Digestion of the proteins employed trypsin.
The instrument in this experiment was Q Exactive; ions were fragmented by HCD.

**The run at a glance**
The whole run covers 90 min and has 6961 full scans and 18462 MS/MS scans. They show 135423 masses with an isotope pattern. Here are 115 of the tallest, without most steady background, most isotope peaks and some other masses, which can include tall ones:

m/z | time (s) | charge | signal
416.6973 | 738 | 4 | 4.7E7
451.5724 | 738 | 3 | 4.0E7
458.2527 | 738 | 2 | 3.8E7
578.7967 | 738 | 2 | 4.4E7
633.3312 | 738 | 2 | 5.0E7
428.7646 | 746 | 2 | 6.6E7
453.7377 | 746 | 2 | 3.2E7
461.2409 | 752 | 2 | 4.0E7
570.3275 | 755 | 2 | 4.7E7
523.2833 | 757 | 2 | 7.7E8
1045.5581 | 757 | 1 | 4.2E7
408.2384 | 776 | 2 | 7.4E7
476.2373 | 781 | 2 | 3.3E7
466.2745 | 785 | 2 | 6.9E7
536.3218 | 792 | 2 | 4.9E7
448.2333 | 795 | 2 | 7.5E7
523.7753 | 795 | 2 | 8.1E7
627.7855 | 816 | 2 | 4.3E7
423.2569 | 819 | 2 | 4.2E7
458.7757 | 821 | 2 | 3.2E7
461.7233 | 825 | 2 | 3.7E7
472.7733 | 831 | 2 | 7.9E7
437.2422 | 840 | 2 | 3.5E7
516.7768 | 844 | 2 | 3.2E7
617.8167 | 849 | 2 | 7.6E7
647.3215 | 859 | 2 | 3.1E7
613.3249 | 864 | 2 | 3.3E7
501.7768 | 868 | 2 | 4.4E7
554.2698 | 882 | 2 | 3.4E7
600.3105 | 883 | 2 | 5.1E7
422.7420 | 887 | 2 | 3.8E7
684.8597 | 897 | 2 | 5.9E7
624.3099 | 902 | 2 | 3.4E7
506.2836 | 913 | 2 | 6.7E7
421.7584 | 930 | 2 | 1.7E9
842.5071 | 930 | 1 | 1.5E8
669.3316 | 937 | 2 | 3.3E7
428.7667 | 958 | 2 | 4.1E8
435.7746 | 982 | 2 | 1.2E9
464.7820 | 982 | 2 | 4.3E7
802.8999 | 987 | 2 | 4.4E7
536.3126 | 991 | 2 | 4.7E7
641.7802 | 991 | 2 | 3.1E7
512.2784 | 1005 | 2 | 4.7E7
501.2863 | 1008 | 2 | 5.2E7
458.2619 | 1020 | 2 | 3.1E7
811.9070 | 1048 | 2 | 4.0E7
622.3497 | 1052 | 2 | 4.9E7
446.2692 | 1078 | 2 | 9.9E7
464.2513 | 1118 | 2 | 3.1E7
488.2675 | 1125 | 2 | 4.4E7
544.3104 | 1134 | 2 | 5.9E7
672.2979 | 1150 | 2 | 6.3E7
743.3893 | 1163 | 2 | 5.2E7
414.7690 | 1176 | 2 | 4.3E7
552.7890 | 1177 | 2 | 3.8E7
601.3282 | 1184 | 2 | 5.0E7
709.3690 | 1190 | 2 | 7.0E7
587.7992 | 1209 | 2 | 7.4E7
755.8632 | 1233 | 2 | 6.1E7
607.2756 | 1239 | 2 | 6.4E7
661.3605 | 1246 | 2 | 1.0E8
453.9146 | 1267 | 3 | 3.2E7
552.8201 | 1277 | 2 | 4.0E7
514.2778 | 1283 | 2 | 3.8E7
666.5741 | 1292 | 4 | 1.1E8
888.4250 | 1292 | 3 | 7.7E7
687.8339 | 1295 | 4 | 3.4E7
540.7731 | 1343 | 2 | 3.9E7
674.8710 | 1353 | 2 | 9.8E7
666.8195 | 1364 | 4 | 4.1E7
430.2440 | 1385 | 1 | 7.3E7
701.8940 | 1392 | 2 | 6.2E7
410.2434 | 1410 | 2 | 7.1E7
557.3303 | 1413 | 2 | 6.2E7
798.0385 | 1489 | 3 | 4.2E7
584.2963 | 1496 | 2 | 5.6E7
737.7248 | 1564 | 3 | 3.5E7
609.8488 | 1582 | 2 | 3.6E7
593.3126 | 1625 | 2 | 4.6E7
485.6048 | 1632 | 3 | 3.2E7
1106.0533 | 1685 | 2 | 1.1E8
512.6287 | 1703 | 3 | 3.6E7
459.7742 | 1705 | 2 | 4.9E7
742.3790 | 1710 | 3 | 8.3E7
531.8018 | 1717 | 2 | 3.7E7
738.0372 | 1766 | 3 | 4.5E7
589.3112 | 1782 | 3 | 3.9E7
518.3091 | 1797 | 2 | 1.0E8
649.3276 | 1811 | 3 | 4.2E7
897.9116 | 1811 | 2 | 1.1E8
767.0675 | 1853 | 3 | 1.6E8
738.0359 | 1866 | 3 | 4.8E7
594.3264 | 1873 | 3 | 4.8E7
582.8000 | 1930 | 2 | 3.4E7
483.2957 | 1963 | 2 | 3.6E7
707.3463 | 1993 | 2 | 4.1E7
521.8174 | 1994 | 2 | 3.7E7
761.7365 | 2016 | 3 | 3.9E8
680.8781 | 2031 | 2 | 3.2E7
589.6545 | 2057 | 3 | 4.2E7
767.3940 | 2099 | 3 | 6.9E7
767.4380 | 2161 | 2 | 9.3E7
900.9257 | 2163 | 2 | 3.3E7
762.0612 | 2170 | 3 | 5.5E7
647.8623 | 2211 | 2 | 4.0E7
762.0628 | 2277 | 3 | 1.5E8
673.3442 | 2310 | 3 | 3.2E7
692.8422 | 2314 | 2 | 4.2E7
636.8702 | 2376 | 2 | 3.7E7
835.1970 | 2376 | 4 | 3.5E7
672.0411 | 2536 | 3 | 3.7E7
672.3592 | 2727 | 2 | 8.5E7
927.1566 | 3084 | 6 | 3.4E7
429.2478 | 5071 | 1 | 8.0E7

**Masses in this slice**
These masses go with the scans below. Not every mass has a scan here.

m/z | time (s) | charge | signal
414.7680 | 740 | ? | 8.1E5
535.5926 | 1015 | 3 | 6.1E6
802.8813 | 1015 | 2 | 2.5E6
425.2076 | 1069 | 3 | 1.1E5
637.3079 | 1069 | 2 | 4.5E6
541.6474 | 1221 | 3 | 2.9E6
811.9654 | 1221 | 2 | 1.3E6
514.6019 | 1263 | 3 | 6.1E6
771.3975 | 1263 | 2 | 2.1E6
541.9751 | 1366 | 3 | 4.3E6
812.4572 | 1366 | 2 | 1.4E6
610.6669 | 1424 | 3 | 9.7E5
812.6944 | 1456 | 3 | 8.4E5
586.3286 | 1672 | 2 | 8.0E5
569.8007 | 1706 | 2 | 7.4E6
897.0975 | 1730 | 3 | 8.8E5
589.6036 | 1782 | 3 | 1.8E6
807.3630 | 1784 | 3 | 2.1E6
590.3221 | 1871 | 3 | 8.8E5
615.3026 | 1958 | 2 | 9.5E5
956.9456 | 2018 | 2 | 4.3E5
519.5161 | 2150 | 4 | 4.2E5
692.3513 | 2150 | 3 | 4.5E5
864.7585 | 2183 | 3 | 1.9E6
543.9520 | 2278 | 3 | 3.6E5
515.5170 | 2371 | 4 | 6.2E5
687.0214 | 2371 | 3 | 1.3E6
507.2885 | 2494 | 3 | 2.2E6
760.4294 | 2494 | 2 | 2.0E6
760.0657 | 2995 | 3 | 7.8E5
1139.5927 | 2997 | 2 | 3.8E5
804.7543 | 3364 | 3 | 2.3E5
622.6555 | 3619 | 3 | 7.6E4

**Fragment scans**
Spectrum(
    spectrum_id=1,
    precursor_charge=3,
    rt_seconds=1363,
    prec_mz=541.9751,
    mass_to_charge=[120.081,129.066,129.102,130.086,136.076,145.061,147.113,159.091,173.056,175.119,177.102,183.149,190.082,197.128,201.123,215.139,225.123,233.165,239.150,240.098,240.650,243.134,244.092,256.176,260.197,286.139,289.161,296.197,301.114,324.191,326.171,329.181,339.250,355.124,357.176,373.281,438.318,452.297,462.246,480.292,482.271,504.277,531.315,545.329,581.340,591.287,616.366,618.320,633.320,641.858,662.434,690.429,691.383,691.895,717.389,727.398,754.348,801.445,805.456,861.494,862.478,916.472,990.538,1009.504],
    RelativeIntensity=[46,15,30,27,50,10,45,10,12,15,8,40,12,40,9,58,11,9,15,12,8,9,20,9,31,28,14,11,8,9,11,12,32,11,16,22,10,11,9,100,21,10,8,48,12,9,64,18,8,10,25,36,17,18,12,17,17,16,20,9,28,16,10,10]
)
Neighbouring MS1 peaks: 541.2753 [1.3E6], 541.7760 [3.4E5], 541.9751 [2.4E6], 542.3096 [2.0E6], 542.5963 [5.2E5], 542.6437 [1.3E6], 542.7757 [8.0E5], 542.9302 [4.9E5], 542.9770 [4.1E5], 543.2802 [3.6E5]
Ion assignments: 147.113 y1 +K, 260.197 y2 +L, 373.281 y3 +L, 545.329 y5 +GD, 616.366 y6 +A, 801.445 y8 +GQ, 916.472 y9 +N[Deamidated], 641.858 y12^2+ +RPI, 243.134 b2 +EL, 129.102 y1-18, 130.086 y1-17, 727.398 y7-17, 225.123 b2-18, 324.191 b3-18, 480.292 b4-18, 240.650 b4-18^2+, 690.429 b6-18, 805.456 b7-18, 862.478 b8-18, 990.538 b9-18, 215.139 a2, 129.066 int(AG), 145.061 int(N[Deamidated]G-28), 173.056 int(N[Deamidated]G), 244.092 int(AGD), 256.176 int(VR), 286.139 int(IN[Deamidated]G), 301.114 int(N[Deamidated]GQ), 326.171 int(PIN[Deamidated]), 357.176 int(AGDL), 482.271 int(RPIN[Deamidated])
Likeliest peptide: ELVRPIN[Deamidated]GQAGDLLK, confident

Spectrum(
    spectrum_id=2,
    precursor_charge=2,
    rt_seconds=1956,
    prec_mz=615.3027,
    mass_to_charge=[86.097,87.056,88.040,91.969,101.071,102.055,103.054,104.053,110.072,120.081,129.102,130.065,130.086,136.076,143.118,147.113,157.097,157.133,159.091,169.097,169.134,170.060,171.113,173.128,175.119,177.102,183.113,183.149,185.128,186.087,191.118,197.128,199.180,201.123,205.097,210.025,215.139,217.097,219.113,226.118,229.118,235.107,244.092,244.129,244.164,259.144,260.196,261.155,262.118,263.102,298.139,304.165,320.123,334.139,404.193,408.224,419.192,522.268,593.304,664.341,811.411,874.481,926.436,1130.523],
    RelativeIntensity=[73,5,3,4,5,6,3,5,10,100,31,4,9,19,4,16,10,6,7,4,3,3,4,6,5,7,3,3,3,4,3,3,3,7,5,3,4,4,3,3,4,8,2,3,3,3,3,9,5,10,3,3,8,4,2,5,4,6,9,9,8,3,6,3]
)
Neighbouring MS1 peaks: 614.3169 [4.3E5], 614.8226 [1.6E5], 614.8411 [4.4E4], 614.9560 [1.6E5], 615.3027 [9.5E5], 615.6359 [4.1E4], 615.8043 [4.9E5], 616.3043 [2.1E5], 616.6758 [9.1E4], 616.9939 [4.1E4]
Ion assignments: 147.113 y1 +K, 261.155 y2 +N, 408.224 y3 +F, 522.268 y4 +N, 593.304 y5 +A, 664.341 y6 +A, 811.411 y7 +F, 926.436 y8 +D, 1130.523 y10 +GF, 157.097 b2 +VG, 304.165 b3 +F, 419.192 b4 +D, 130.086 y1-17, 244.129 y2-17, 129.102 a2, 177.102 int(GF-28), 186.087 int(AN), 191.118 int(FA-28), 205.097 int(GF), 219.113 int(FA), 235.107 int(FD-28), 262.118 int(NF), 263.102 int(FD), 320.123 int(GFD), 334.139 int(DFA), 404.193 int(FAAN), 87.056 imm N, 88.040 imm D, 120.081 imm F
Likeliest peptide: VGFDFAANFNK, confident

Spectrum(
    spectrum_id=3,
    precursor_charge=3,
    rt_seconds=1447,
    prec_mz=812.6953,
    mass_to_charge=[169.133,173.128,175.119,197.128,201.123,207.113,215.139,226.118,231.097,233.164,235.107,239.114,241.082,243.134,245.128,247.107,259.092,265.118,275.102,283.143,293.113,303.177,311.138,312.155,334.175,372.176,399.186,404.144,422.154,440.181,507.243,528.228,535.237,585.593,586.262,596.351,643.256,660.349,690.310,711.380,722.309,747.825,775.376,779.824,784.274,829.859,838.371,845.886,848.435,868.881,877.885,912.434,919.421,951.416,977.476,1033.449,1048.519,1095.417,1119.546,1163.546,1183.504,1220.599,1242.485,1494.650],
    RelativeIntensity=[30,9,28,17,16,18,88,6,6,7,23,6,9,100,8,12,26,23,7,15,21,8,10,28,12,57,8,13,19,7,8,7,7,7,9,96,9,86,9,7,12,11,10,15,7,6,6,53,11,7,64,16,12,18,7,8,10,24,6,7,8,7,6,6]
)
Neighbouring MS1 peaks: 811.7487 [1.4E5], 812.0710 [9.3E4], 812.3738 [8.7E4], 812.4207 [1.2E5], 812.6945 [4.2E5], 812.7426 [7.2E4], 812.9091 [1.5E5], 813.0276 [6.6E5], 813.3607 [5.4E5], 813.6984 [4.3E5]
Ion assignments: 175.119 y1 +R, 303.177 y2 +Q, 660.349 y5 +PM[Oxidation]L, 775.376 y6 +D, 912.434 y7 +H, 722.309 y12^2+, 779.824 y13^2+ +D, 877.885 y15^2+ +PV, 951.416 y16^2+ +F, 243.134 b2 +IE, 372.176 b3 +E, 535.237 b4 +Y, 596.351 y5-64, 711.380 y6-64, 848.435 y7-64, 977.476 y8-64, 1048.519 y9-64, 1163.546 y10-64, 690.310 y12-64^2+, 1494.650 y13-64, 747.825 y13-64^2+, 845.886 y15-64^2+, 868.881 y15-18^2+, 919.421 y16-64^2+, 215.139 a2, 507.243 a4, 169.133 int(PV-28), 197.128 int(PV), 231.097 int(EE-28), 241.082 int(EE-18), 245.128 int(FP), 259.092 int(EE), 265.118 int(EY-28), 275.102 int(EY-18), 283.143 int(YF-28), 293.113 int(EY), 311.138 int(YF), 312.155 int(PVD), 399.186 int(PVDS), 404.144 int(EEY-18), 422.154 int(EEY), 440.181 int(EYF), 528.228 int(PVDSE), 643.256 int(PVDSED)
Likeliest peptide: IEEYFPVDSEDAEHDPM[Oxidation]LQR, confident

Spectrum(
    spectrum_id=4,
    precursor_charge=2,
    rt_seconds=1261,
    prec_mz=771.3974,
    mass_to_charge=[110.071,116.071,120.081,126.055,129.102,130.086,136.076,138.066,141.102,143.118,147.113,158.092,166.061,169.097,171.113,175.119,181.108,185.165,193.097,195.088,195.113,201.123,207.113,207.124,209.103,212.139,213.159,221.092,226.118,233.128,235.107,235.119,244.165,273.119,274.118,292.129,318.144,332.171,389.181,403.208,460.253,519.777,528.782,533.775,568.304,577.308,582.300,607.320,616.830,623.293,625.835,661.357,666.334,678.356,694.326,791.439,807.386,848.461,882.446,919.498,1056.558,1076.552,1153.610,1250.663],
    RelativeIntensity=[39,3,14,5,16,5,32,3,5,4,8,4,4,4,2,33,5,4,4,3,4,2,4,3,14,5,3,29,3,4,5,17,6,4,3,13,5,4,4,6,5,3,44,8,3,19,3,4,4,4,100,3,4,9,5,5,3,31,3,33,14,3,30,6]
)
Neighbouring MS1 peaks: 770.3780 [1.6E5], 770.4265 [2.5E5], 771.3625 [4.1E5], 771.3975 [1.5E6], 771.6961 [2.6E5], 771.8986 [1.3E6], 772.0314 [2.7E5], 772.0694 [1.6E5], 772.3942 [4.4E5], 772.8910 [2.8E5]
Ion assignments: 175.119 y1 +R, 460.253 y4 +GLD, 607.320 y5 +F, 678.356 y6 +A, 791.439 y7 +L, 848.461 y8 +G, 919.498 y9 +A, 1056.558 y10 +H, 528.782 y10^2+, 1153.610 y11 +P, 577.308 y11^2+, 1250.663 y12 +P, 625.835 y12^2+, 661.357 y13^2+ +A, 221.092 b2 +YG, 292.129 b3 +A, 389.181 b4 +P, 623.293 b6 +PH, 694.326 b7 +A, 158.092 y1-17, 273.119 y2-17, 519.777 y10-18^2+, 568.304 y11-18^2+, 616.830 y12-18^2+, 274.118 b3-18, 193.097 a2, 666.334 a7, 141.102 int(AP-28), 143.118 int(GL-28), 169.097 int(AP), 171.113 int(GL), 181.108 int(HA-28), 195.113 int(PP), 207.124 int(PH-28), 209.103 int(HA), 226.118 int(GAP), 235.119 int(PH), 332.171 int(PPH), 403.208 int(APPH), 110.071 imm H, 120.081 imm F, 136.076 imm Y
Likeliest peptide: YGAPPHAGLAFGLDR, confident

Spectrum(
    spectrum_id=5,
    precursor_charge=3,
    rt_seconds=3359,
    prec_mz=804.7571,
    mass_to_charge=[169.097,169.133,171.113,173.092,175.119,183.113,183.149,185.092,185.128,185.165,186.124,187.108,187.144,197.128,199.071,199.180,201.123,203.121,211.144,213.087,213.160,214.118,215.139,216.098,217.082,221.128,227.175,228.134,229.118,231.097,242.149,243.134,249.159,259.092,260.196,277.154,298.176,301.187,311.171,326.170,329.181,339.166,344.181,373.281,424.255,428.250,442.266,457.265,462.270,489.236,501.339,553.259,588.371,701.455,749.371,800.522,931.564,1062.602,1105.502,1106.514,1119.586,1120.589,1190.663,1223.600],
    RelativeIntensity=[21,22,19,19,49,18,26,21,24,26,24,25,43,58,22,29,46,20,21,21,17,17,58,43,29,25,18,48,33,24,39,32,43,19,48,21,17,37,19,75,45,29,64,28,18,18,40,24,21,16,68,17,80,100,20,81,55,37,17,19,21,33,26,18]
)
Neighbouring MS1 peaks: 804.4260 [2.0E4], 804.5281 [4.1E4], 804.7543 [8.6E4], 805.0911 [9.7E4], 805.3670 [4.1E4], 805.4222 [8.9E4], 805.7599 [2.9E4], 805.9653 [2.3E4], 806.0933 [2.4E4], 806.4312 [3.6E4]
Ion assignments: 260.196 y2 +LK, 373.281 y3 +L, 187.144 y3^2+, 501.339 y5 +GA, 588.371 y6 +S, 701.455 y7 +I, 800.522 y8 +V, 931.564 y9 +M, 1062.602 y10 +M, 1190.663 y11 +Q, 215.139 b2 +IT, 344.181 b3 +E, 457.265 b4 +I, 749.371 b6 +YE, 197.128 b2-18, 326.170 b3-18, 1105.502 b10-18, 183.113 int(IS-18), 185.128 int(AL), 185.165 int(VI-28), 199.071 int(SE-18), 199.180 int(LL-28), 201.123 int(IS), 213.087 int(TE-18), 213.160 int(VI), 216.098 int(SGA), 217.082 int(SE), 227.175 int(LL), 228.134 int(VQ), 229.118 int(EV), 231.097 int(TE), 242.149 int(GAL), 243.134 int(EI), 249.159 int(IY-28), 277.154 int(IY), 329.181 int(ISGA), 1106.514 b10-18 M+1
Likeliest peptide: ITEIYEGTSEVQMMVISGALLK, confident

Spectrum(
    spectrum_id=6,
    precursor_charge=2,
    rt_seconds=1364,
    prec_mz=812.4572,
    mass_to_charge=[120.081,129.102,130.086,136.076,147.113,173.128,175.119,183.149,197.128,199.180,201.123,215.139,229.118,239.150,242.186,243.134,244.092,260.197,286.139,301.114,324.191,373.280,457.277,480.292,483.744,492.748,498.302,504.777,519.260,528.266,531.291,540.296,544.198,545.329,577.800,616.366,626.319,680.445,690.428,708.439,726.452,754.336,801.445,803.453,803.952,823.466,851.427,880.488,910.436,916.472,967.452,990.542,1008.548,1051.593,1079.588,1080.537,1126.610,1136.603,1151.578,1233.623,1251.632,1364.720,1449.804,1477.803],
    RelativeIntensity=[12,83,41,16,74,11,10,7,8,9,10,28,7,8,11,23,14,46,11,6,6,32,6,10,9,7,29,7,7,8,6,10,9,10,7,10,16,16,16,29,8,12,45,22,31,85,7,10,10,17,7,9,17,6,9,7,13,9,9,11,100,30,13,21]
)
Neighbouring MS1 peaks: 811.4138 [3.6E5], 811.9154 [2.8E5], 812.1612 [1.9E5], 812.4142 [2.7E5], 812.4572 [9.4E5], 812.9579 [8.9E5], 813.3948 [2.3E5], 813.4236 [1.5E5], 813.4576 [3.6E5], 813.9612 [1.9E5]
The same neutral mass as scan 1, in a different charge state and at about the same time. The peaks in common include scan 1's b2, y1, y2, y3, y5, y6, y8 and y9.
Ion assignments: 147.113 y1 +K, 260.197 y2 +L, 373.280 y3 +L, 545.329 y5 +GD, 616.366 y6 +A, 801.445 y8 +GQ, 916.472 y9 +N[Deamidated], 1126.610 y11 +PI, 243.134 b2 +EL, 498.302 b4 +VR, 708.439 b6 +PI, 823.466 b7 +N[Deamidated], 880.488 b8 +G, 1008.548 b9 +Q, 504.777 b9^2+, 1079.588 b10 +A, 540.296 b10^2+, 1136.603 b11 +G, 1251.632 b12 +D, 626.319 b12^2+, 1364.720 b13 +L, 1477.803 b14 +L, 129.102 y1-18, 130.086 y1-17, 242.186 y2-18, 324.191 b3-18, 480.292 b4-18, 690.428 b6-18, 990.542 b9-18, 531.291 b10-18^2+, 1233.623 b12-18, 215.139 a2, 680.445 a6, 1051.593 a10, 1449.804 a14, 803.453 precursor-18^2+, 201.123 int(IN[Deamidated]-28), 229.118 int(IN[Deamidated]), 244.092 int(AGD), 286.139 int(IN[Deamidated]G), 301.114 int(N[Deamidated]GQ), 803.952 precursor-18^2+ M+1
Likeliest peptide: ELVRPIN[Deamidated]GQAGDLLK, confident

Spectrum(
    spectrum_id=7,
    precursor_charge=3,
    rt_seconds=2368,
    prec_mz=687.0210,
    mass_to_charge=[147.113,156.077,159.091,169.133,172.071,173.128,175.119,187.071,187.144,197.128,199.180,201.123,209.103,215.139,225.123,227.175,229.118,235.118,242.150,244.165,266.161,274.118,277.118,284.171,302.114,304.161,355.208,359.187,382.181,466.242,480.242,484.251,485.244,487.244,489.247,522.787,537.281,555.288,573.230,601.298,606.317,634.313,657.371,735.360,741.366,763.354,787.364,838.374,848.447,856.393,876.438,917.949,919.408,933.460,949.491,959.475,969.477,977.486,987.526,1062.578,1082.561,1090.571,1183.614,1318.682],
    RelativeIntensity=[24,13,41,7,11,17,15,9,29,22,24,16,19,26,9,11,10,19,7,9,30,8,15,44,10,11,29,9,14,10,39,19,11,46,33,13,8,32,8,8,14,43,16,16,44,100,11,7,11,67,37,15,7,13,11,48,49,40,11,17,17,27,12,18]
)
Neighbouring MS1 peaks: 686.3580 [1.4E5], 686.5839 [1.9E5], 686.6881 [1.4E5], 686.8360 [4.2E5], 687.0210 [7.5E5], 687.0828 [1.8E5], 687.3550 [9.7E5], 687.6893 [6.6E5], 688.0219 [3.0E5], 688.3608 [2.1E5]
Ion assignments: 147.113 y1 +K, 284.171 y2 +H, 355.208 y3 +A, 484.251 y4 +E, 555.288 y5 +A, 741.366 y6 +W, 856.393 y7 +D, 969.477 y8 +L, 485.244 y8^2+, 1082.561 y9 +L, 1183.614 y10 +T, 359.187 b3 +RMA, 487.244 b4 +Q, 634.313 b5 +F, 763.354 b6 +E, 382.181 b6^2+, 876.438 b7 +L, 977.486 b8 +T, 489.247 b8^2+, 1090.571 b9 +L, 1318.682 b11 +LD, 266.161 y2-18, 466.242 y4-18, 537.281 y5-18, 235.118 b4-18^2+, 959.475 b8-18, 480.242 b8-18^2+, 606.317 a5, 735.360 a6, 848.447 a7, 949.491 a8, 1062.578 a9, 187.144 int(LT-28), 197.128 int(LT-18), 199.180 int(LL-28), 201.123 int(LD-28), 209.103 int(AH), 215.139 int(LT), 227.175 int(LL), 229.118 int(LD), 274.118 int(DW-28), 277.118 int(FE), 302.114 int(DW), 159.091 imm W
Likeliest peptide: RMAQFELTLLDWAEAHK, confident

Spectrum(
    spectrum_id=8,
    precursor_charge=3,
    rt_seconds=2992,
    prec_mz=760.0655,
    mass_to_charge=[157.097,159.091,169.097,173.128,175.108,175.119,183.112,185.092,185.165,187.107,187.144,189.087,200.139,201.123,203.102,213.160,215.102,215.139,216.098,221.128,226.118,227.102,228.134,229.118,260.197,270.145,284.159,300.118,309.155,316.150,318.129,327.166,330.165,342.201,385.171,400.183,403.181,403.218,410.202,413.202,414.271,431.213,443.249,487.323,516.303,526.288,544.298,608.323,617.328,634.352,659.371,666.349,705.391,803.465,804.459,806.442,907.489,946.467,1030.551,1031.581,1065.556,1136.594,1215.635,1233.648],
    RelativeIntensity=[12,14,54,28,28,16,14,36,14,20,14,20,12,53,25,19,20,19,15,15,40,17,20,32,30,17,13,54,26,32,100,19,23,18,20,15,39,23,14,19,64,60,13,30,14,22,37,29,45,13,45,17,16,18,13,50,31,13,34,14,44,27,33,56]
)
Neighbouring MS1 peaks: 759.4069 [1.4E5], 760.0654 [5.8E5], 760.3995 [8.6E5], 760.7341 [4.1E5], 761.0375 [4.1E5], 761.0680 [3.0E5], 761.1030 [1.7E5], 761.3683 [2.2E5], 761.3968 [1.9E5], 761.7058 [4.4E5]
Ion assignments: 260.197 y2 +LK, 187.144 y3^2+ +L, 487.323 y4 +N, 659.371 y6 +GD, 806.442 y7 +F, 907.489 y8 +T, 1065.556 y10 +GT, 1136.594 y11 +A, 1233.648 y12 +P, 617.328 y12^2+, 203.102 b2 +TT, 318.129 b3 +D, 431.213 b4 +L, 544.298 b5 +L, 946.467 b9, 1215.635 y12-18, 608.323 y12-18^2+, 185.092 b2-18, 300.118 b3-18, 413.202 b4-18, 526.288 b5-18, 175.108 a2, 403.218 a4, 516.303 a5, 169.097 int(PA), 173.128 int(LS-28), 183.112 int(LS-18), 187.107 int(VD-28), 189.087 int(ST), 200.139 int(NL-28), 201.123 int(LS), 215.102 int(VD), 226.118 int(PAG), 228.134 int(NL), 229.118 int(DL), 316.150 int(TVD), 327.166 int(PAGT), 330.165 int(TDL), 342.201 int(DLL), 400.183 int(GDNL), 403.181 int(STVD), 443.249 int(TDLL)
Likeliest peptide: TTDLLSTVDVPAGTTFGDNLLK, confident

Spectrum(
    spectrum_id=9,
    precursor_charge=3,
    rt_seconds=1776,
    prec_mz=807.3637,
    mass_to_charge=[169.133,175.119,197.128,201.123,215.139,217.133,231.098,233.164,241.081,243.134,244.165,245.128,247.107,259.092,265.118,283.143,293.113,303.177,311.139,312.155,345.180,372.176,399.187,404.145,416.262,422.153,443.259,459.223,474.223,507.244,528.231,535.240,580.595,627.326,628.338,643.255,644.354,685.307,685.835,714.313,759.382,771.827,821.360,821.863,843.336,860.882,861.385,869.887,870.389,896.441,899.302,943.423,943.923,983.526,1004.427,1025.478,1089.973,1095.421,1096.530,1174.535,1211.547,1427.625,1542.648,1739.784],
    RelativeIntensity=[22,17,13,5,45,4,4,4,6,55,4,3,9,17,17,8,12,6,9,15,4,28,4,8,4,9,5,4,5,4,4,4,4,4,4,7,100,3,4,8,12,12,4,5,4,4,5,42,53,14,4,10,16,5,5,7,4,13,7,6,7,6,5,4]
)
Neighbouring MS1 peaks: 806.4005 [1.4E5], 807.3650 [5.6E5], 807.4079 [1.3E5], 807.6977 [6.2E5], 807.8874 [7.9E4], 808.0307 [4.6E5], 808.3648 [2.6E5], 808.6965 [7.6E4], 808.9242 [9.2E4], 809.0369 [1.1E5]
Relative to scan 3, the neutral mass is about 15.99 Da lighter. The peaks in common include that scan's b2, b3, b4, y1 and y2. Moved by the same mass, divided by the ion's charge: that scan's y5 to 644.354, y6 to 759.382, y7 to 896.441, y12^2+ to 714.313, y13^2+ to 771.827.
Ion assignments: 175.119 y1 +R, 303.177 y2 +Q, 416.262 y3 +L, 644.354 y5 +PM, 759.382 y6 +D, 896.441 y7 +H, 1025.478 y8 +E, 1096.530 y9 +A, 1211.547 y10 +D, 1427.625 y12 +SE, 714.313 y12^2+, 1542.648 y13 +D, 771.827 y13^2+, 821.360 y14^2+ +V, 869.887 y15^2+ +P, 943.423 y16^2+ +F, 243.134 b2 +IE, 372.176 b3 +E, 535.240 b4 +Y, 627.326 y5-17, 860.882 y15-18^2+, 215.139 a2, 507.244 a4, 169.133 int(PV-28), 197.128 int(PV), 217.133 int(FP-28), 231.098 int(EE-28), 241.081 int(EE-18), 245.128 int(FP), 259.092 int(EE), 265.118 int(EY-28), 283.143 int(YF-28), 293.113 int(EY), 311.139 int(YF), 312.155 int(PVD), 399.187 int(PVDS), 404.145 int(EEY-18), 422.153 int(EEY), 459.223 int(FPVD), 528.231 int(PVDSE), 643.255 int(PVDSED), 821.863 y14^2+ M+1, 861.385 y15-18^2+ M+1, 870.389 y15^2+ M+1, 943.923 y16^2+ M+1
Likeliest peptide: IEEYFPVDSEDAEHDPMLQR, confident

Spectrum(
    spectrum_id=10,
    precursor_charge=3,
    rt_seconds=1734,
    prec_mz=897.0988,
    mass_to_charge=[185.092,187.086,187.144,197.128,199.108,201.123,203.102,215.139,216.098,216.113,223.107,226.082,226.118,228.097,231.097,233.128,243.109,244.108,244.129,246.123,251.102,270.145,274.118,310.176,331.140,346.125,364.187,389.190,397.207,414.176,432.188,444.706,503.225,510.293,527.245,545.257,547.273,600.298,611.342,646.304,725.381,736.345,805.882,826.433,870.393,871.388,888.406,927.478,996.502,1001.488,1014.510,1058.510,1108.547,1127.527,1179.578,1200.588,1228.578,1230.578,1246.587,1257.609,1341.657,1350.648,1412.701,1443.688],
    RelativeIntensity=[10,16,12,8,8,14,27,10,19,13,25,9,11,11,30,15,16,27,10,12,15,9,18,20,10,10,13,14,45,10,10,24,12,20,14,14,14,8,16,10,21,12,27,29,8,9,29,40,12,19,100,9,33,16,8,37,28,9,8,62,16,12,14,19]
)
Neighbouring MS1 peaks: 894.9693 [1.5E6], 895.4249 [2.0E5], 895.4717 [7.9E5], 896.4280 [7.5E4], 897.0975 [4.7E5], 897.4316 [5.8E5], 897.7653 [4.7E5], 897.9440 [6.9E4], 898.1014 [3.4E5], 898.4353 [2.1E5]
Ion assignments: 310.176 y2 +YK, 397.207 y3 +S, 199.108 y3^2+, 510.293 y4 +L, 611.342 y5 +T, 725.381 y6 +N, 826.433 y7 +T, 927.478 y8 +T, 1014.510 y9 +S, 1200.588 y10 +W, 1257.609 y11 +G, 1443.688 y12 +W, 231.097 b2 +TE, 346.125 b3 +D, 545.257 b5 +KA, 646.304 b6 +T, 888.406 b8 +NQ, 444.706 b8^2+, 1001.488 b9 +I, 1058.510 b10 +G, 1246.587 b12 +TS, 996.502 y9-18, 527.245 b5-18, 870.393 b8-18, 1228.578 b12-18, 736.345 b14-18^2+, 203.102 a2, 187.144 int(TL-28), 197.128 int(TL-18), 201.123 int(LS), 215.139 int(TL), 216.098 int(TN), 216.113 int(WG-28), 223.107 int(SY-28), 243.109 int(NQ), 244.108 int(WG), 244.129 int(DK), 246.123 int(SW-28), 251.102 int(SY), 274.118 int(SW), 331.140 int(SWG), 364.187 int(LSY), 432.188 int(GTSW)
Likeliest peptide: TEDKATNQIGTSWGWSTTNTLSYK, confident

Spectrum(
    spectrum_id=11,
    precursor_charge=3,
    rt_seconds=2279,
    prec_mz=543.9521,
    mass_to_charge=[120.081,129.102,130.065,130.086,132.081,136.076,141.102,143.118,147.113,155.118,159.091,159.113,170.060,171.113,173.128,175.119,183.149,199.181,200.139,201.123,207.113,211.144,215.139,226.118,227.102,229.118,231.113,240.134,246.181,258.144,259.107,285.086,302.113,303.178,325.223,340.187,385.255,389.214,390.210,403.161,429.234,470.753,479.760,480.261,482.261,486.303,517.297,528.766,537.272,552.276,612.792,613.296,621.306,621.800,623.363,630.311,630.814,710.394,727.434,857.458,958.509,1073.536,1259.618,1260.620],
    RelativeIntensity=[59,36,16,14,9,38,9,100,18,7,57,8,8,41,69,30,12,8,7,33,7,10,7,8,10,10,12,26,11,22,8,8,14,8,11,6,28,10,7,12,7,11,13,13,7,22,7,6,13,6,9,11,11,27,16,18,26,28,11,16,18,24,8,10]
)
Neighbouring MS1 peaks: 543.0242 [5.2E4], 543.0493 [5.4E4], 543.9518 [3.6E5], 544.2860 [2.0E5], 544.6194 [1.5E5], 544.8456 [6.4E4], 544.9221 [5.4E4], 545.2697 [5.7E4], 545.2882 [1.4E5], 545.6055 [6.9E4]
Ion assignments: 175.119 y1 +R, 385.255 y3 +PL, 486.303 y4 +T, 623.363 y5 +H, 710.394 y6 +S, 857.458 y7 +F, 429.234 y7^2+, 958.509 y8 +T, 479.760 y8^2+, 1073.536 y9 +D, 537.272 y9^2+, 1259.618 y10 +W, 630.311 y10^2+, 171.113 b2 +GL, 258.144 b3 +S, 303.178 y5-18^2+, 470.753 y8-18^2+, 621.306 y10-18^2+, 621.800 y10-17^2+, 240.134 b3-18, 143.118 a2, 173.128 int(LS-28), 183.149 int(PL-28), 201.123 int(LS), 211.144 int(PL), 302.113 int(WD), 403.161 int(WDT), 120.081 imm F, 159.091 imm W, 480.261 y8^2+ M+1, 630.814 y10^2+ M+1, 1260.620 y10 M+1
Likeliest peptide: GLSIWDTFSHTPLR, confident

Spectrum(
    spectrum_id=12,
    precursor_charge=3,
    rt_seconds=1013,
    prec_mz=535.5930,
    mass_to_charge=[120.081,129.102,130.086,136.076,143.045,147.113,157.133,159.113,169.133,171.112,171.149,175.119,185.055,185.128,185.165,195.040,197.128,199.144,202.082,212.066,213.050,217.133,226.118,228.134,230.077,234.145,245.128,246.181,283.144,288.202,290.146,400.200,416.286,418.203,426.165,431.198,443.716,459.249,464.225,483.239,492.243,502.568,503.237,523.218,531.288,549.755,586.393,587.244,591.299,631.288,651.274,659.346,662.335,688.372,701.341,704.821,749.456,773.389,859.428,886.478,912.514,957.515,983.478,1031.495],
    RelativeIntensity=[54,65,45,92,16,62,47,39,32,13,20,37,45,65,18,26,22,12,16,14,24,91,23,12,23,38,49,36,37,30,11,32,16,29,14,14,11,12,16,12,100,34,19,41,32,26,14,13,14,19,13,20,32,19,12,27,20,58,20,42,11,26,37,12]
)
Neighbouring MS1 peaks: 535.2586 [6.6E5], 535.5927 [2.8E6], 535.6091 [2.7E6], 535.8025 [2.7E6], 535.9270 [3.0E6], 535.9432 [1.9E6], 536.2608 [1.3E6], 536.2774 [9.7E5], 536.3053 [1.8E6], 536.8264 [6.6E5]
Ion assignments: 147.113 y1 +K, 234.145 y2 +S, 591.299 y5 +EEV, 662.335 y6 +A, 400.200 y7^2+ +H, 443.716 y8^2+ +S, 983.478 y9 +P, 492.243 y9^2+, 549.755 y10^2+ +D, 631.288 y11^2+ +Y, 704.821 y12^2+ +F, 502.568 y13^3+ +P, 197.128 b2 +VP, 129.102 y1-18, 130.086 y1-17, 483.239 y9-18^2+, 169.133 a2, 426.165 int(FYD), 523.218 int(PFYD), 651.274 int(PSHAEE), 120.081 imm F, 136.076 imm Y
Likeliest peptide: VPFYDPSHAEEVSK, confident
Apparently also in the isolation window: DNPQTHYYAVAVVK/3 at m/z 535.61, with 230.077 b2, 246.181 y2, 416.286 y4, 586.393 y6, 749.456 y7, 912.514 y8

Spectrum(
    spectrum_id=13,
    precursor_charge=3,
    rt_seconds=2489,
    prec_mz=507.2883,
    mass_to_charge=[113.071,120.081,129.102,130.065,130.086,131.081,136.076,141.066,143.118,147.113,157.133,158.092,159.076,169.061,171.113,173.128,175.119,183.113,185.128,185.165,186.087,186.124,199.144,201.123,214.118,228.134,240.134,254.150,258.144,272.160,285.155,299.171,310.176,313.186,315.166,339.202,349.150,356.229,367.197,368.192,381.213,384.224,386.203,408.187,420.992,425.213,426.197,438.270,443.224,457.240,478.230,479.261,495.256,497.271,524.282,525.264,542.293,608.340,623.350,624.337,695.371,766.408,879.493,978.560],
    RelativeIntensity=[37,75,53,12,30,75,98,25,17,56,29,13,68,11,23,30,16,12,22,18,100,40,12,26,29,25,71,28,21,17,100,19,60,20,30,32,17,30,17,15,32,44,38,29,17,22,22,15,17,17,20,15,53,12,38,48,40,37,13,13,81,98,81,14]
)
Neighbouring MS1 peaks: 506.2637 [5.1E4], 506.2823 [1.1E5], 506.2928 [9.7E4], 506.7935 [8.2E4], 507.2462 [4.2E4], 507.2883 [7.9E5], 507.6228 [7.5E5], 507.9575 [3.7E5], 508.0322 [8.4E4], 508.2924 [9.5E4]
Ion assignments: 147.113 y1 +K, 310.176 y2 +Y, 381.213 y3 +A, 495.256 y4 +N, 608.340 y5 +L, 695.371 y6 +S, 766.408 y7 +A, 879.493 y8 +L, 978.560 y9 +V, 159.076 b2 +GT, 258.144 b3 +V, 443.224 b5 +AN, 542.293 b6 +V, 129.102 y1-18, 130.086 y1-17, 478.230 y4-17, 141.066 b2-18, 240.134 b3-18, 425.213 b5-18, 426.197 b5-17, 524.282 b6-18, 525.264 b6-17, 623.350 b7-18, 624.337 b7-17, 131.081 a2, 143.118 int(VA-28), 157.133 int(LA-28), 158.092 int(AN-28), 171.113 int(VA), 173.128 int(TV-28), 183.113 int(TV-18), 185.128 int(LA), 186.087 int(AN), 186.124 int(NV-28), 199.144 int(VV), 201.123 int(TV), 214.118 int(NV), 228.134 int(LN), 254.150 int(TVA-18), 272.160 int(TVA), 285.155 int(VAN), 299.171 int(LNA), 313.186 int(NVV), 315.166 int(SLN), 349.150 int(NAY), 384.224 int(VANV), 386.203 int(TVAN), 136.076 imm Y
Likeliest peptide: GTVANVVLASLNAYK, confident

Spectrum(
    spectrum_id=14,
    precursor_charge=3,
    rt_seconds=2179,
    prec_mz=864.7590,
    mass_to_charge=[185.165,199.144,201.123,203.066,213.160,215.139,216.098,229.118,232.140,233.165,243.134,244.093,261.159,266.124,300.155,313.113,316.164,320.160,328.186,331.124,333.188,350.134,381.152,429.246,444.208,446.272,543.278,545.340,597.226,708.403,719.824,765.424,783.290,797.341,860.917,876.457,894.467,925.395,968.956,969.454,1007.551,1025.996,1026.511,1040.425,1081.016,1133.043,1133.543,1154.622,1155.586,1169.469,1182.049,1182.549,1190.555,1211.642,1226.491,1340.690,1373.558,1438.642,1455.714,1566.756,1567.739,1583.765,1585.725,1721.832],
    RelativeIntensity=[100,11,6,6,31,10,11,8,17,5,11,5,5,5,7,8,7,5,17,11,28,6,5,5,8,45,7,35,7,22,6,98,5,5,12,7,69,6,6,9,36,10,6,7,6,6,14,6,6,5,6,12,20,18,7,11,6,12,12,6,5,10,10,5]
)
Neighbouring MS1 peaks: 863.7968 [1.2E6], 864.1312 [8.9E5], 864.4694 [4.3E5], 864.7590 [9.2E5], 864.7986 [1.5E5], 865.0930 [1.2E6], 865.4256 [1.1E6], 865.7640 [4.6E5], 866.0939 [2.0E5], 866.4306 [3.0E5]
Ion assignments: 232.140 y2 +GR, 333.188 y3 +T, 446.272 y4 +L, 545.340 y5 +V, 708.403 y6 +Y, 765.424 y7 +G, 894.467 y8 +E, 1007.551 y9 +L, 1154.622 y10 +F, 1211.642 y11 +G, 1340.690 y12 +E, 1455.714 y13 +D, 1583.765 y14 +Q, 860.917 y15^2+ +H, 968.956 y17^2+ +SE, 1133.043 y20^2+ +SQL, 1190.555 y21^2+ +D, 213.160 b2 +VI, 328.186 b3 +D, 543.278 b5 +SQ, 1438.642 b13, 719.824 b13^2+, 1585.725 b14 +F, 316.164 y3-17, 429.246 y4-17, 876.457 y8-18, 1566.756 y14-17, 1081.016 y19-17^2+, 1182.049 y21-17^2+, 185.165 a2, 201.123 int(LS), 203.066 int(DS), 215.139 int(LT), 216.098 int(SQ), 229.118 int(ID), 233.165 int(FL-28), 243.134 int(LE), 244.093 int(QD), 261.159 int(FL), 266.124 int(HQ), 300.155 int(LEG), 313.113 int(DSQ-18), 320.160 int(GYV), 331.124 int(DSQ), 350.134 int(EGY), 381.152 int(HQD), 444.208 int(IDSQ), 969.454 y17^2+ M+1, 1133.543 y20^2+ M+1, 1182.549 y21-17^2+ M+1
Likeliest peptide: VIDSQLSEHQDEGFLEGYVLTGR, confident

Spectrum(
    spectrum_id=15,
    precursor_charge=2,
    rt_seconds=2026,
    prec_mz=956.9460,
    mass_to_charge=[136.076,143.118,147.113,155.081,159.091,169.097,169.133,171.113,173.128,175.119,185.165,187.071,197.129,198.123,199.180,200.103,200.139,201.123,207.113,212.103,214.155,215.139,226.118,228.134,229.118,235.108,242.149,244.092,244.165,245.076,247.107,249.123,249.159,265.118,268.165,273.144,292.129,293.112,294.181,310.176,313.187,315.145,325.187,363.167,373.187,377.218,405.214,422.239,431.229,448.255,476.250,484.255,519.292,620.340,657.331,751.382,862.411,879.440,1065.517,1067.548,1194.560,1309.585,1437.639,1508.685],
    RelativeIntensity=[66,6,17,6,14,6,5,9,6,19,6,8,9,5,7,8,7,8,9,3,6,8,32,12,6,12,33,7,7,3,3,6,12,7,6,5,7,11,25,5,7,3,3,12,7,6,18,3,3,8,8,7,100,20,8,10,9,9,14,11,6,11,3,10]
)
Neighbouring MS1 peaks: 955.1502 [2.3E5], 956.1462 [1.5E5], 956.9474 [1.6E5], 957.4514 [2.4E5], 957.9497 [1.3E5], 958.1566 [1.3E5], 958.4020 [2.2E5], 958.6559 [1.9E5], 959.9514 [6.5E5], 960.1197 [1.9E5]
Ion assignments: 147.113 y1 +K, 294.181 y2 +F, 422.239 y3 +Q, 519.292 y4 +P, 620.340 y5 +T, 751.382 y6 +M, 879.440 y7 +Q, 1065.517 y8 +W, 1194.560 y9 +E, 1309.585 y10 +D, 1437.639 y11 +Q, 1508.685 y12 +A, 242.149 b3 +AGI, 405.214 b4 +Y, 476.250 b5 +A, 862.411 y7-17, 214.155 a3, 377.218 a4, 448.255 a5, 143.118 int(GI-28), 171.113 int(GI), 198.123 int(PQ-28), 200.103 int(AQ), 207.113 int(YA-28), 226.118 int(PQ), 235.108 int(YA), 244.092 int(QD), 245.076 int(DE), 315.145 int(WQ), 363.167 int(YAQ), 373.187 int(PQF), 136.076 imm Y, 159.091 imm W
Likeliest peptide: AGIYAQDEWQMTPQFK, confident

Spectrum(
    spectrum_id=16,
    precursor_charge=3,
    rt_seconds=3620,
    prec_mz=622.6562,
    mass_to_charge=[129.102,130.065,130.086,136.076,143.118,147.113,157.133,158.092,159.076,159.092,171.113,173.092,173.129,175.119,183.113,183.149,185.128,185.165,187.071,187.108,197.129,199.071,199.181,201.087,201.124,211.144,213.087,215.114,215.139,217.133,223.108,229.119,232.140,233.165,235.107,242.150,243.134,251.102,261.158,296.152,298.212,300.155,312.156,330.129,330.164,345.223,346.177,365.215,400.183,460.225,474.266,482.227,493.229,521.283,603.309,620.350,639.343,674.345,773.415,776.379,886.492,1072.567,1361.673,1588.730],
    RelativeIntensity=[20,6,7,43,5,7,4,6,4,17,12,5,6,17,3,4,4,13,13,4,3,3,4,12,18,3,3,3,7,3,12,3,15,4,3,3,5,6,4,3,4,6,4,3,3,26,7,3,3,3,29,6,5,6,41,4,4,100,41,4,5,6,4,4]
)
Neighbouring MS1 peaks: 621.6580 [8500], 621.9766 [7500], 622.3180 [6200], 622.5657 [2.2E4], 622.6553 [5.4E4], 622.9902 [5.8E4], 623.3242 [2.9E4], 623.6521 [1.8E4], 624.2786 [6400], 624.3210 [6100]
Ion assignments: 175.119 y1 +R, 232.140 y2 +G, 345.223 y3 +L, 474.266 y4 +E, 603.309 y5 +E, 674.345 y6 +A, 773.415 y7 +V, 886.492 y8 +L, 1072.567 y10 +GE, 251.102 b2 +YS, 493.229 b4 +LE, 158.092 y1-17, 215.114 y2-17, 346.177 b3-18, 776.379 b7-18, 223.108 a2, 143.118 int(LG-28), 159.076 int(GE-28), 171.113 int(LG), 173.092 int(AE-28), 173.129 int(SL-28), 183.113 int(SL-18), 187.071 int(GE), 197.129 int(TL-18), 201.087 int(AE), 201.124 int(SL), 215.139 int(TL), 243.134 int(LE), 300.155 int(LGE), 312.156 int(SLE-18), 330.129 int(AEE), 330.164 int(SLE), 136.076 imm Y
Likeliest peptide: YSLESTLGELVAEELGR, confident

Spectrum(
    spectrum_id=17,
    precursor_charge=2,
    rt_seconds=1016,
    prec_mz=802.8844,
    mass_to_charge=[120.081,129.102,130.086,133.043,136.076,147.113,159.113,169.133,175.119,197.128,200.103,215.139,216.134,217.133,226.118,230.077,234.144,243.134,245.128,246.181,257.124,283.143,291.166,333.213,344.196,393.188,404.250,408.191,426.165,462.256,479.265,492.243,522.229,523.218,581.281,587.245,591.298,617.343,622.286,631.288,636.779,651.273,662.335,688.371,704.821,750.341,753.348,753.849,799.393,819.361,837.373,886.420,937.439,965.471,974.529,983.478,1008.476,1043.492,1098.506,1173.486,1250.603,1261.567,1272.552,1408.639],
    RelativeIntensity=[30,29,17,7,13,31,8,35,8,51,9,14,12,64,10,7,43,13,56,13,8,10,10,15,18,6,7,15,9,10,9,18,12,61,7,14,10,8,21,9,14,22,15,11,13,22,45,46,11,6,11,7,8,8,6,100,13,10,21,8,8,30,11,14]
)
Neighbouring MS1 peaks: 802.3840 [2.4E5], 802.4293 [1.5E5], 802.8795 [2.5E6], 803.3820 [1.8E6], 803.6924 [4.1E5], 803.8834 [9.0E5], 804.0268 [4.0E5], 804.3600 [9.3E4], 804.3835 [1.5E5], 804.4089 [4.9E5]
Same neutral mass as scan 12, in a different charge state and at about the same time. Recurring here: that scan's y1, y2, y5, y6, y9, y9^2+, y11^2+ and y12^2+.
Ion assignments: 147.113 y1 +K, 234.144 y2 +S, 333.213 y3 +V, 462.256 y4 +E, 591.298 y5 +E, 662.335 y6 +A, 799.393 y7 +H, 886.420 y8 +S, 983.478 y9 +P, 492.243 y9^2+, 1098.506 y10 +D, 1261.567 y11 +Y, 631.288 y11^2+, 1408.639 y12 +F, 704.821 y12^2+, 753.348 y13^2+ +P, 197.128 b2 +VP, 344.196 b3 +F, 622.286 b5 +YD, 1272.552 b11, 636.779 b11^2+, 129.102 y1-18, 130.086 y1-17, 216.134 y2-18, 965.471 y9-18, 169.133 a2, 217.133 int(PF-28), 245.128 int(PF), 393.188 int(PSHA), 408.191 int(PFY), 426.165 int(FYD), 522.229 int(PSHAE), 523.218 int(PFYD), 651.273 int(PSHAEE), 120.081 imm F, 136.076 imm Y, 753.849 y13^2+ M+1
Likeliest peptide: VPFYDPSHAEEVSK, confident

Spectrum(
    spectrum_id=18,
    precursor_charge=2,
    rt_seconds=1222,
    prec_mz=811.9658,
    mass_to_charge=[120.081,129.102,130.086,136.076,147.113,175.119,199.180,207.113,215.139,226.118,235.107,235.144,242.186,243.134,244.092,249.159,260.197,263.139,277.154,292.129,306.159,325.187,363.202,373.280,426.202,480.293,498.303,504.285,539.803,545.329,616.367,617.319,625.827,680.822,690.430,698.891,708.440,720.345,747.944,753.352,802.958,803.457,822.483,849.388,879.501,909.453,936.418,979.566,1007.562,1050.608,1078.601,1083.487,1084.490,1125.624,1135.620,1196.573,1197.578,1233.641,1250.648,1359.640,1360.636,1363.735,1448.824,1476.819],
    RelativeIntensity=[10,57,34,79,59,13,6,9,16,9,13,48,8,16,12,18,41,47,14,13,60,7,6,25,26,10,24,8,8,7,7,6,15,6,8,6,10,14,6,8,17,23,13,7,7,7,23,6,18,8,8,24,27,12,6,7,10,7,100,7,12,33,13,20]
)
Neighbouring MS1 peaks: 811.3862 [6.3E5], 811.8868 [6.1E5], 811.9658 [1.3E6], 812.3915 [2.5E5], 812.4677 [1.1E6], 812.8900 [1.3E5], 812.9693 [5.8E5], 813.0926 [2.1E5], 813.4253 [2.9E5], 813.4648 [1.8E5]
Relative to scan 6, this peptide measures about 0.98 Da lighter. Shared peaks include scan 6's b2, b4, b6, y1, y2, y3, y5 and y6. Moved by the same mass, divided by the ion's charge: that scan's b7 to 822.483, b8 to 879.501, b9 to 1007.562, b9^2+ to 504.285, b10 to 1078.601.
Ion assignments: 147.113 y1 +K, 260.197 y2 +L, 373.280 y3 +L, 545.329 y5 +GD, 616.367 y6 +A, 1125.624 y11, 243.134 b2 +EL, 498.303 b4 +VR, 708.440 b6 +PI, 822.483 b7 +N, 879.501 b8 +G, 1007.562 b9 +Q, 504.285 b9^2+, 1078.601 b10 +A, 539.803 b10^2+, 1135.620 b11 +G, 1250.648 b12 +D, 625.827 b12^2+, 1363.735 b13 +L, 1476.819 b14 +L, 129.102 y1-18, 130.086 y1-17, 242.186 y2-18, 480.293 b4-18, 690.430 b6-18, 617.319 b12-17^2+, 215.139 a2, 979.566 a9, 1050.608 a10, 1448.824 a14, 802.958 precursor-18^2+, 803.457 precursor-17^2+, 244.092 int(AGD), 325.187 int(PIN)
Likeliest peptide: ELVRPINGQAGDLLK, confident

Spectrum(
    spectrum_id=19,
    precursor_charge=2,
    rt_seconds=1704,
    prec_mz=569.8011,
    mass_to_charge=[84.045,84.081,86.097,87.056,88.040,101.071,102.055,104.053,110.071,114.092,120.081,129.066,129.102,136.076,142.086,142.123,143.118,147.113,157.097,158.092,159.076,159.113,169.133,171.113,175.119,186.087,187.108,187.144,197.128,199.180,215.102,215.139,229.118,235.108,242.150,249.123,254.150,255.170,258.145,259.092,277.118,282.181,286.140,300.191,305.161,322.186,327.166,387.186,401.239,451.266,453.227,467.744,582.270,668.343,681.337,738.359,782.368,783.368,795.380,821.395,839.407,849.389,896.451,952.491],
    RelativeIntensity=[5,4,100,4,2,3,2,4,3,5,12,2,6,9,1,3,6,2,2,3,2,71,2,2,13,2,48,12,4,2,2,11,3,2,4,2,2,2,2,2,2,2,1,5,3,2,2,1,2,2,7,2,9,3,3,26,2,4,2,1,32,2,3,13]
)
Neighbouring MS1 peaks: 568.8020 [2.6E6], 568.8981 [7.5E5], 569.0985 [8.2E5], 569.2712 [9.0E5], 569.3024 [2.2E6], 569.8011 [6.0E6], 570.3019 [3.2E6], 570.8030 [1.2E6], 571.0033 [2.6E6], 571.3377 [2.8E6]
Ion assignments: 175.119 y1 +R, 322.186 y2 +F, 453.227 y3 +M, 582.270 y4 +E, 681.337 y5 +V, 738.359 y6 +G, 839.407 y7 +T, 952.491 y8 +I, 187.108 b2 +SV, 300.191 b3 +I, 401.239 b4 +T, 158.092 y1-17, 305.161 y2-17, 821.395 y7-18, 467.744 y8-18^2+, 282.181 b3-18, 159.113 a2, 129.102 int(GV-28), 157.097 int(GV), 159.076 int(TG), 187.144 int(IT-28), 197.128 int(IT-18), 215.139 int(IT), 229.118 int(VE), 258.145 int(TGV), 286.140 int(GVE), 387.186 int(TGVE), 84.045 imm E-18, 86.097 imm L/I, 102.055 imm E, 104.053 imm M, 120.081 imm F
Likeliest peptide: SVITGVEMFR, confident

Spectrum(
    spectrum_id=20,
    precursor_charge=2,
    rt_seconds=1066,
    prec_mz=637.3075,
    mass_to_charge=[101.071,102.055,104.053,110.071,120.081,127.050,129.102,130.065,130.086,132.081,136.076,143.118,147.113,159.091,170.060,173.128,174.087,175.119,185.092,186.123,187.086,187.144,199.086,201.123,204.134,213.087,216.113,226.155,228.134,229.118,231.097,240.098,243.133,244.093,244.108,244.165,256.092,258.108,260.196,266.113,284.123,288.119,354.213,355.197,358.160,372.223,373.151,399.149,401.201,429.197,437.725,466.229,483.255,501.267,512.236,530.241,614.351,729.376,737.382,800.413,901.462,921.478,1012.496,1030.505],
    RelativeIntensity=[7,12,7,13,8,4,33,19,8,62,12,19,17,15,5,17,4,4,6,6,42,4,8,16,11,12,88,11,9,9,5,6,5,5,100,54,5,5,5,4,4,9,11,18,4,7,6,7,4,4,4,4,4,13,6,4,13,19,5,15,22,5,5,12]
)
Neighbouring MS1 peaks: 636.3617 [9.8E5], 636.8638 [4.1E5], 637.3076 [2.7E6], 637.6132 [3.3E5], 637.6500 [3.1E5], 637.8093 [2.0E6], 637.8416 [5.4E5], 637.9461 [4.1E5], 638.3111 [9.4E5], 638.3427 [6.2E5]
Ion assignments: 147.113 y1 +K, 244.165 y2 +P, 372.223 y3 +Q, 501.267 y4 +E, 614.351 y5 +I, 729.376 y6 +D, 800.413 y7 +A, 901.462 y8 +T, 1030.505 y9 +E, 244.108 b2 +GW, 373.151 b3 +E, 129.102 y1-18, 130.086 y1-17, 226.155 y2-18, 354.213 y3-18, 355.197 y3-17, 483.255 y4-18, 1012.496 y9-18, 216.113 a2, 201.123 int(DI-28), 213.087 int(ET-18), 229.118 int(DI), 231.097 int(ET), 240.098 int(EQ-18), 243.133 int(IE), 258.108 int(EQ), 288.119 int(TAD), 358.160 int(DIE), 401.201 int(TADI), 429.197 int(ADIE), 101.071 imm Q, 102.055 imm E, 159.091 imm W
Likeliest peptide: GWETADIEQPK, confident

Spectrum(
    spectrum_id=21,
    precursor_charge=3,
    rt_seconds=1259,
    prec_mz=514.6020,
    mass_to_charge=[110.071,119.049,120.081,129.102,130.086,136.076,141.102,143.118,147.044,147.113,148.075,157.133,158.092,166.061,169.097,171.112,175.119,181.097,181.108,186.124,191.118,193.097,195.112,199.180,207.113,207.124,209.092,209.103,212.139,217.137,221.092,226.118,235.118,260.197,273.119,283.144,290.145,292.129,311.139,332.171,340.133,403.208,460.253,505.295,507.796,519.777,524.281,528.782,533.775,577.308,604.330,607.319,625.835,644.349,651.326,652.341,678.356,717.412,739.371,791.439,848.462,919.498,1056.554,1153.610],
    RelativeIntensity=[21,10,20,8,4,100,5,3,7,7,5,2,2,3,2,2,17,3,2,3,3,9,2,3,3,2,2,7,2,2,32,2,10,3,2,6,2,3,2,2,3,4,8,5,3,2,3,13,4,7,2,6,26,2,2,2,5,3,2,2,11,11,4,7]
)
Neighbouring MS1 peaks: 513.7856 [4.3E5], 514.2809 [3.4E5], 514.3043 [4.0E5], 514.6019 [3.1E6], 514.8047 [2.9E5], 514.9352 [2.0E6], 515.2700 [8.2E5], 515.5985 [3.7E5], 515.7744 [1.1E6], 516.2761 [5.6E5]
The same neutral mass as scan 4, in a different charge state and at about the same time. Recurring here: that scan's y7, y8, y9, y10, y10^2+, y11, y11^2+ and y12^2+.
Ion assignments: 175.119 y1 +R, 290.145 y2 +D, 460.253 y4 +GL, 607.319 y5 +F, 678.356 y6 +A, 791.439 y7 +L, 848.462 y8 +G, 919.498 y9 +A, 1056.554 y10 +H, 528.782 y10^2+, 1153.610 y11 +P, 577.308 y11^2+, 625.835 y12^2+ +P, 221.092 b2 +YG, 292.129 b3 +A, 158.092 y1-17, 273.119 y2-17, 519.777 y10-18^2+, 193.097 a2, 141.102 int(AP-28), 143.118 int(GL-28), 169.097 int(AP), 171.112 int(GL), 181.108 int(HA-28), 195.112 int(PP), 207.124 int(PH-28), 209.103 int(HA), 226.118 int(GAP), 235.118 int(PH), 332.171 int(PPH), 403.208 int(APPH), 110.071 imm H, 120.081 imm F, 136.076 imm Y
Likeliest peptide: YGAPPHAGLAFGLDR, confident

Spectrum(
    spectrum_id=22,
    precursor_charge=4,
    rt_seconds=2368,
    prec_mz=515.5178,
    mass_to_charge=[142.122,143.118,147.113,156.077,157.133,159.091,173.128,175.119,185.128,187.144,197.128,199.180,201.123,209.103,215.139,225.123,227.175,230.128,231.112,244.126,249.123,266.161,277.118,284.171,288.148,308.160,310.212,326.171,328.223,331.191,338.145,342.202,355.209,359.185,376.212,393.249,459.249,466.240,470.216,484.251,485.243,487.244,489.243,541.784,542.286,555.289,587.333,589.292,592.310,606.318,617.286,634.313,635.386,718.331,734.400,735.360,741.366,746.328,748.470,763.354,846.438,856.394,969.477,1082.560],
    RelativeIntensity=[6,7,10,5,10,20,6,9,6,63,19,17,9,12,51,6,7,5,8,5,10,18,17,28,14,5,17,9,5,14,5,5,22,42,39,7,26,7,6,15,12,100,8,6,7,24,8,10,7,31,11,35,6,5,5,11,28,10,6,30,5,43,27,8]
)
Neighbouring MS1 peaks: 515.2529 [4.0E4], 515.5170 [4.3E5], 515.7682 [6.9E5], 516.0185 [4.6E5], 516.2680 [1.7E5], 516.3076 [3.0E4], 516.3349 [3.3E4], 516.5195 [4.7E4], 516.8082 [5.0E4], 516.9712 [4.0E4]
Same neutral mass as scan 7, in a different charge state and at about the same time. Shared peaks include scan 7's y3, y4, y5, y6, y7, y8, y8^2+ and y9.
Ion assignments: 147.113 y1 +K, 284.171 y2 +H, 355.209 y3 +A, 484.251 y4 +E, 555.289 y5 +A, 741.366 y6 +W, 856.394 y7 +D, 969.477 y8 +L, 485.243 y8^2+, 1082.560 y9 +L, 541.784 y9^2+, 592.310 y10^2+ +T, 288.148 b2 +RM, 359.185 b3 +A, 487.244 b4 +Q, 244.126 b4^2+, 634.313 b5 +F, 763.354 b6 +E, 489.243 b8^2+ +LT, 266.161 y2-18, 466.240 y4-18, 470.216 b4-17, 617.286 b5-17, 746.328 b6-17, 331.191 a3, 459.249 a4, 606.318 a5, 735.360 a6, 187.144 int(LT-28), 197.128 int(LT-18), 199.180 int(LL-28), 209.103 int(AH), 215.139 int(LT), 227.175 int(LL), 249.123 int(FE-28), 277.118 int(FE), 310.212 int(LTL-18), 328.223 int(LTL), 338.145 int(EAH), 342.202 int(LLD), 159.091 imm W, 542.286 y9^2+ M+1
Likeliest peptide: RMAQFELTLLDWAEAHK, confident

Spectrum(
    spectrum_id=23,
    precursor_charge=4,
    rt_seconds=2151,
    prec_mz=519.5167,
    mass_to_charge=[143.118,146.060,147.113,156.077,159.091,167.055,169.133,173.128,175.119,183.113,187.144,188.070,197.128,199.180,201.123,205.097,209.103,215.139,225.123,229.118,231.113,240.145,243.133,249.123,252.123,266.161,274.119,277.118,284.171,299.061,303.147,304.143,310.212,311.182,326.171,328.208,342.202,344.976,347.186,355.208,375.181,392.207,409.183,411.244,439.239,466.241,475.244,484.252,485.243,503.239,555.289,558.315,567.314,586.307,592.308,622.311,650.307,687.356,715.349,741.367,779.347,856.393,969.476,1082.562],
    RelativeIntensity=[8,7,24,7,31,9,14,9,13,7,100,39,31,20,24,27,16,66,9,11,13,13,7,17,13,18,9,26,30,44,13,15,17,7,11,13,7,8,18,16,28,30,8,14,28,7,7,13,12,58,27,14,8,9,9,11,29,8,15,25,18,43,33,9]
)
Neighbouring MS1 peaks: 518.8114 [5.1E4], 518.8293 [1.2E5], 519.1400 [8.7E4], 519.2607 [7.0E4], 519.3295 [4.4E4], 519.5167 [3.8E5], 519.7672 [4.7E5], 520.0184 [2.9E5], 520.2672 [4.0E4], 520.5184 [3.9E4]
Against scan 22, this peptide measures about 16.00 Da heavier. Recurring here: scan 22's y4, y5, y6, y7, y8, y8^2+, y9 and y10^2+. Moved by the same mass, divided by the ion's charge: that scan's b2 to 304.143, b3 to 375.181, b4 to 503.239, b4^2+ to 252.123, b5 to 650.307.
Ion assignments: 147.113 y1 +K, 284.171 y2 +H, 355.208 y3 +A, 484.252 y4 +E, 555.289 y5 +A, 741.367 y6 +W, 856.393 y7 +D, 969.476 y8 +L, 485.243 y8^2+, 1082.562 y9 +L, 592.308 y10^2+ +T, 304.143 b2 +RM[Oxidation], 375.181 b3 +A, 503.239 b4 +Q, 252.123 b4^2+, 650.307 b5 +F, 779.347 b6 +E, 266.161 y2-18, 466.241 y4-18, 240.145 b2-64, 311.182 b3-64, 439.239 b4-64, 586.307 b5-64, 715.349 b6-64, 347.186 a3, 475.244 a4, 622.311 a5, 342.202 int(LLD), 409.183 int(AEAH), 159.091 imm W
Likeliest peptide: RM[Oxidation]AQFELTLLDWAEAHK, confident

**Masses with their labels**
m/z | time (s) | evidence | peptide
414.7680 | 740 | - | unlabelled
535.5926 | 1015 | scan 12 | VPFYDPSHAEEVSK
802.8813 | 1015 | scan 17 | VPFYDPSHAEEVSK
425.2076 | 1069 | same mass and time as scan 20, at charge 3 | GWETADIEQPK
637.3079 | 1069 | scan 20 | GWETADIEQPK
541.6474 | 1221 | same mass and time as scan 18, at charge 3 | ELVRPINGQAGDLLK
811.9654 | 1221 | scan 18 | ELVRPINGQAGDLLK
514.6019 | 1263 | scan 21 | YGAPPHAGLAFGLDR
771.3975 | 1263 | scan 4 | YGAPPHAGLAFGLDR
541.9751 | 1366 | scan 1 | ELVRPIN[Deamidated]GQAGDLLK
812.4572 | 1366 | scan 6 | ELVRPIN[Deamidated]GQAGDLLK
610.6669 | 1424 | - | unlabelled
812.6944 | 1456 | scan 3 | IEEYFPVDSEDAEHDPM[Oxidation]LQR
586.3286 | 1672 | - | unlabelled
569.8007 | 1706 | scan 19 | SVITGVEMFR
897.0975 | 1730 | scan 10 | TEDKATNQIGTSWGWSTTNTLSYK
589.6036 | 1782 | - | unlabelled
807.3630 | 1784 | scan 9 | IEEYFPVDSEDAEHDPMLQR
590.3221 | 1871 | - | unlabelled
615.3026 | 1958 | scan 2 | VGFDFAANFNK
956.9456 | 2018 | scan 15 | AGIYAQDEWQMTPQFK
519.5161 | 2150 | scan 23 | RM[Oxidation]AQFELTLLDWAEAHK
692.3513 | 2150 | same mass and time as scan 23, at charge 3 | RM[Oxidation]AQFELTLLDWAEAHK
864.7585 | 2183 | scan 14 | VIDSQLSEHQDEGFLEGYVLTGR
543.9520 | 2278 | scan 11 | GLSIWDTFSHTPLR
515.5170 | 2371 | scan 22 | RMAQFELTLLDWAEAHK
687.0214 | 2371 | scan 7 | RMAQFELTLLDWAEAHK
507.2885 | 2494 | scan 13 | GTVANVVLASLNAYK
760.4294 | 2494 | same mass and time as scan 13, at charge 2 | GTVANVVLASLNAYK
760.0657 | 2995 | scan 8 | TTDLLSTVDVPAGTTFGDNLLK
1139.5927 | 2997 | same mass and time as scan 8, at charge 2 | TTDLLSTVDVPAGTTFGDNLLK
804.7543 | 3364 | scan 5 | ITEIYEGTSEVQMMVISGALLK
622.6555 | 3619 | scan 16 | YSLESTLGELVAEELGR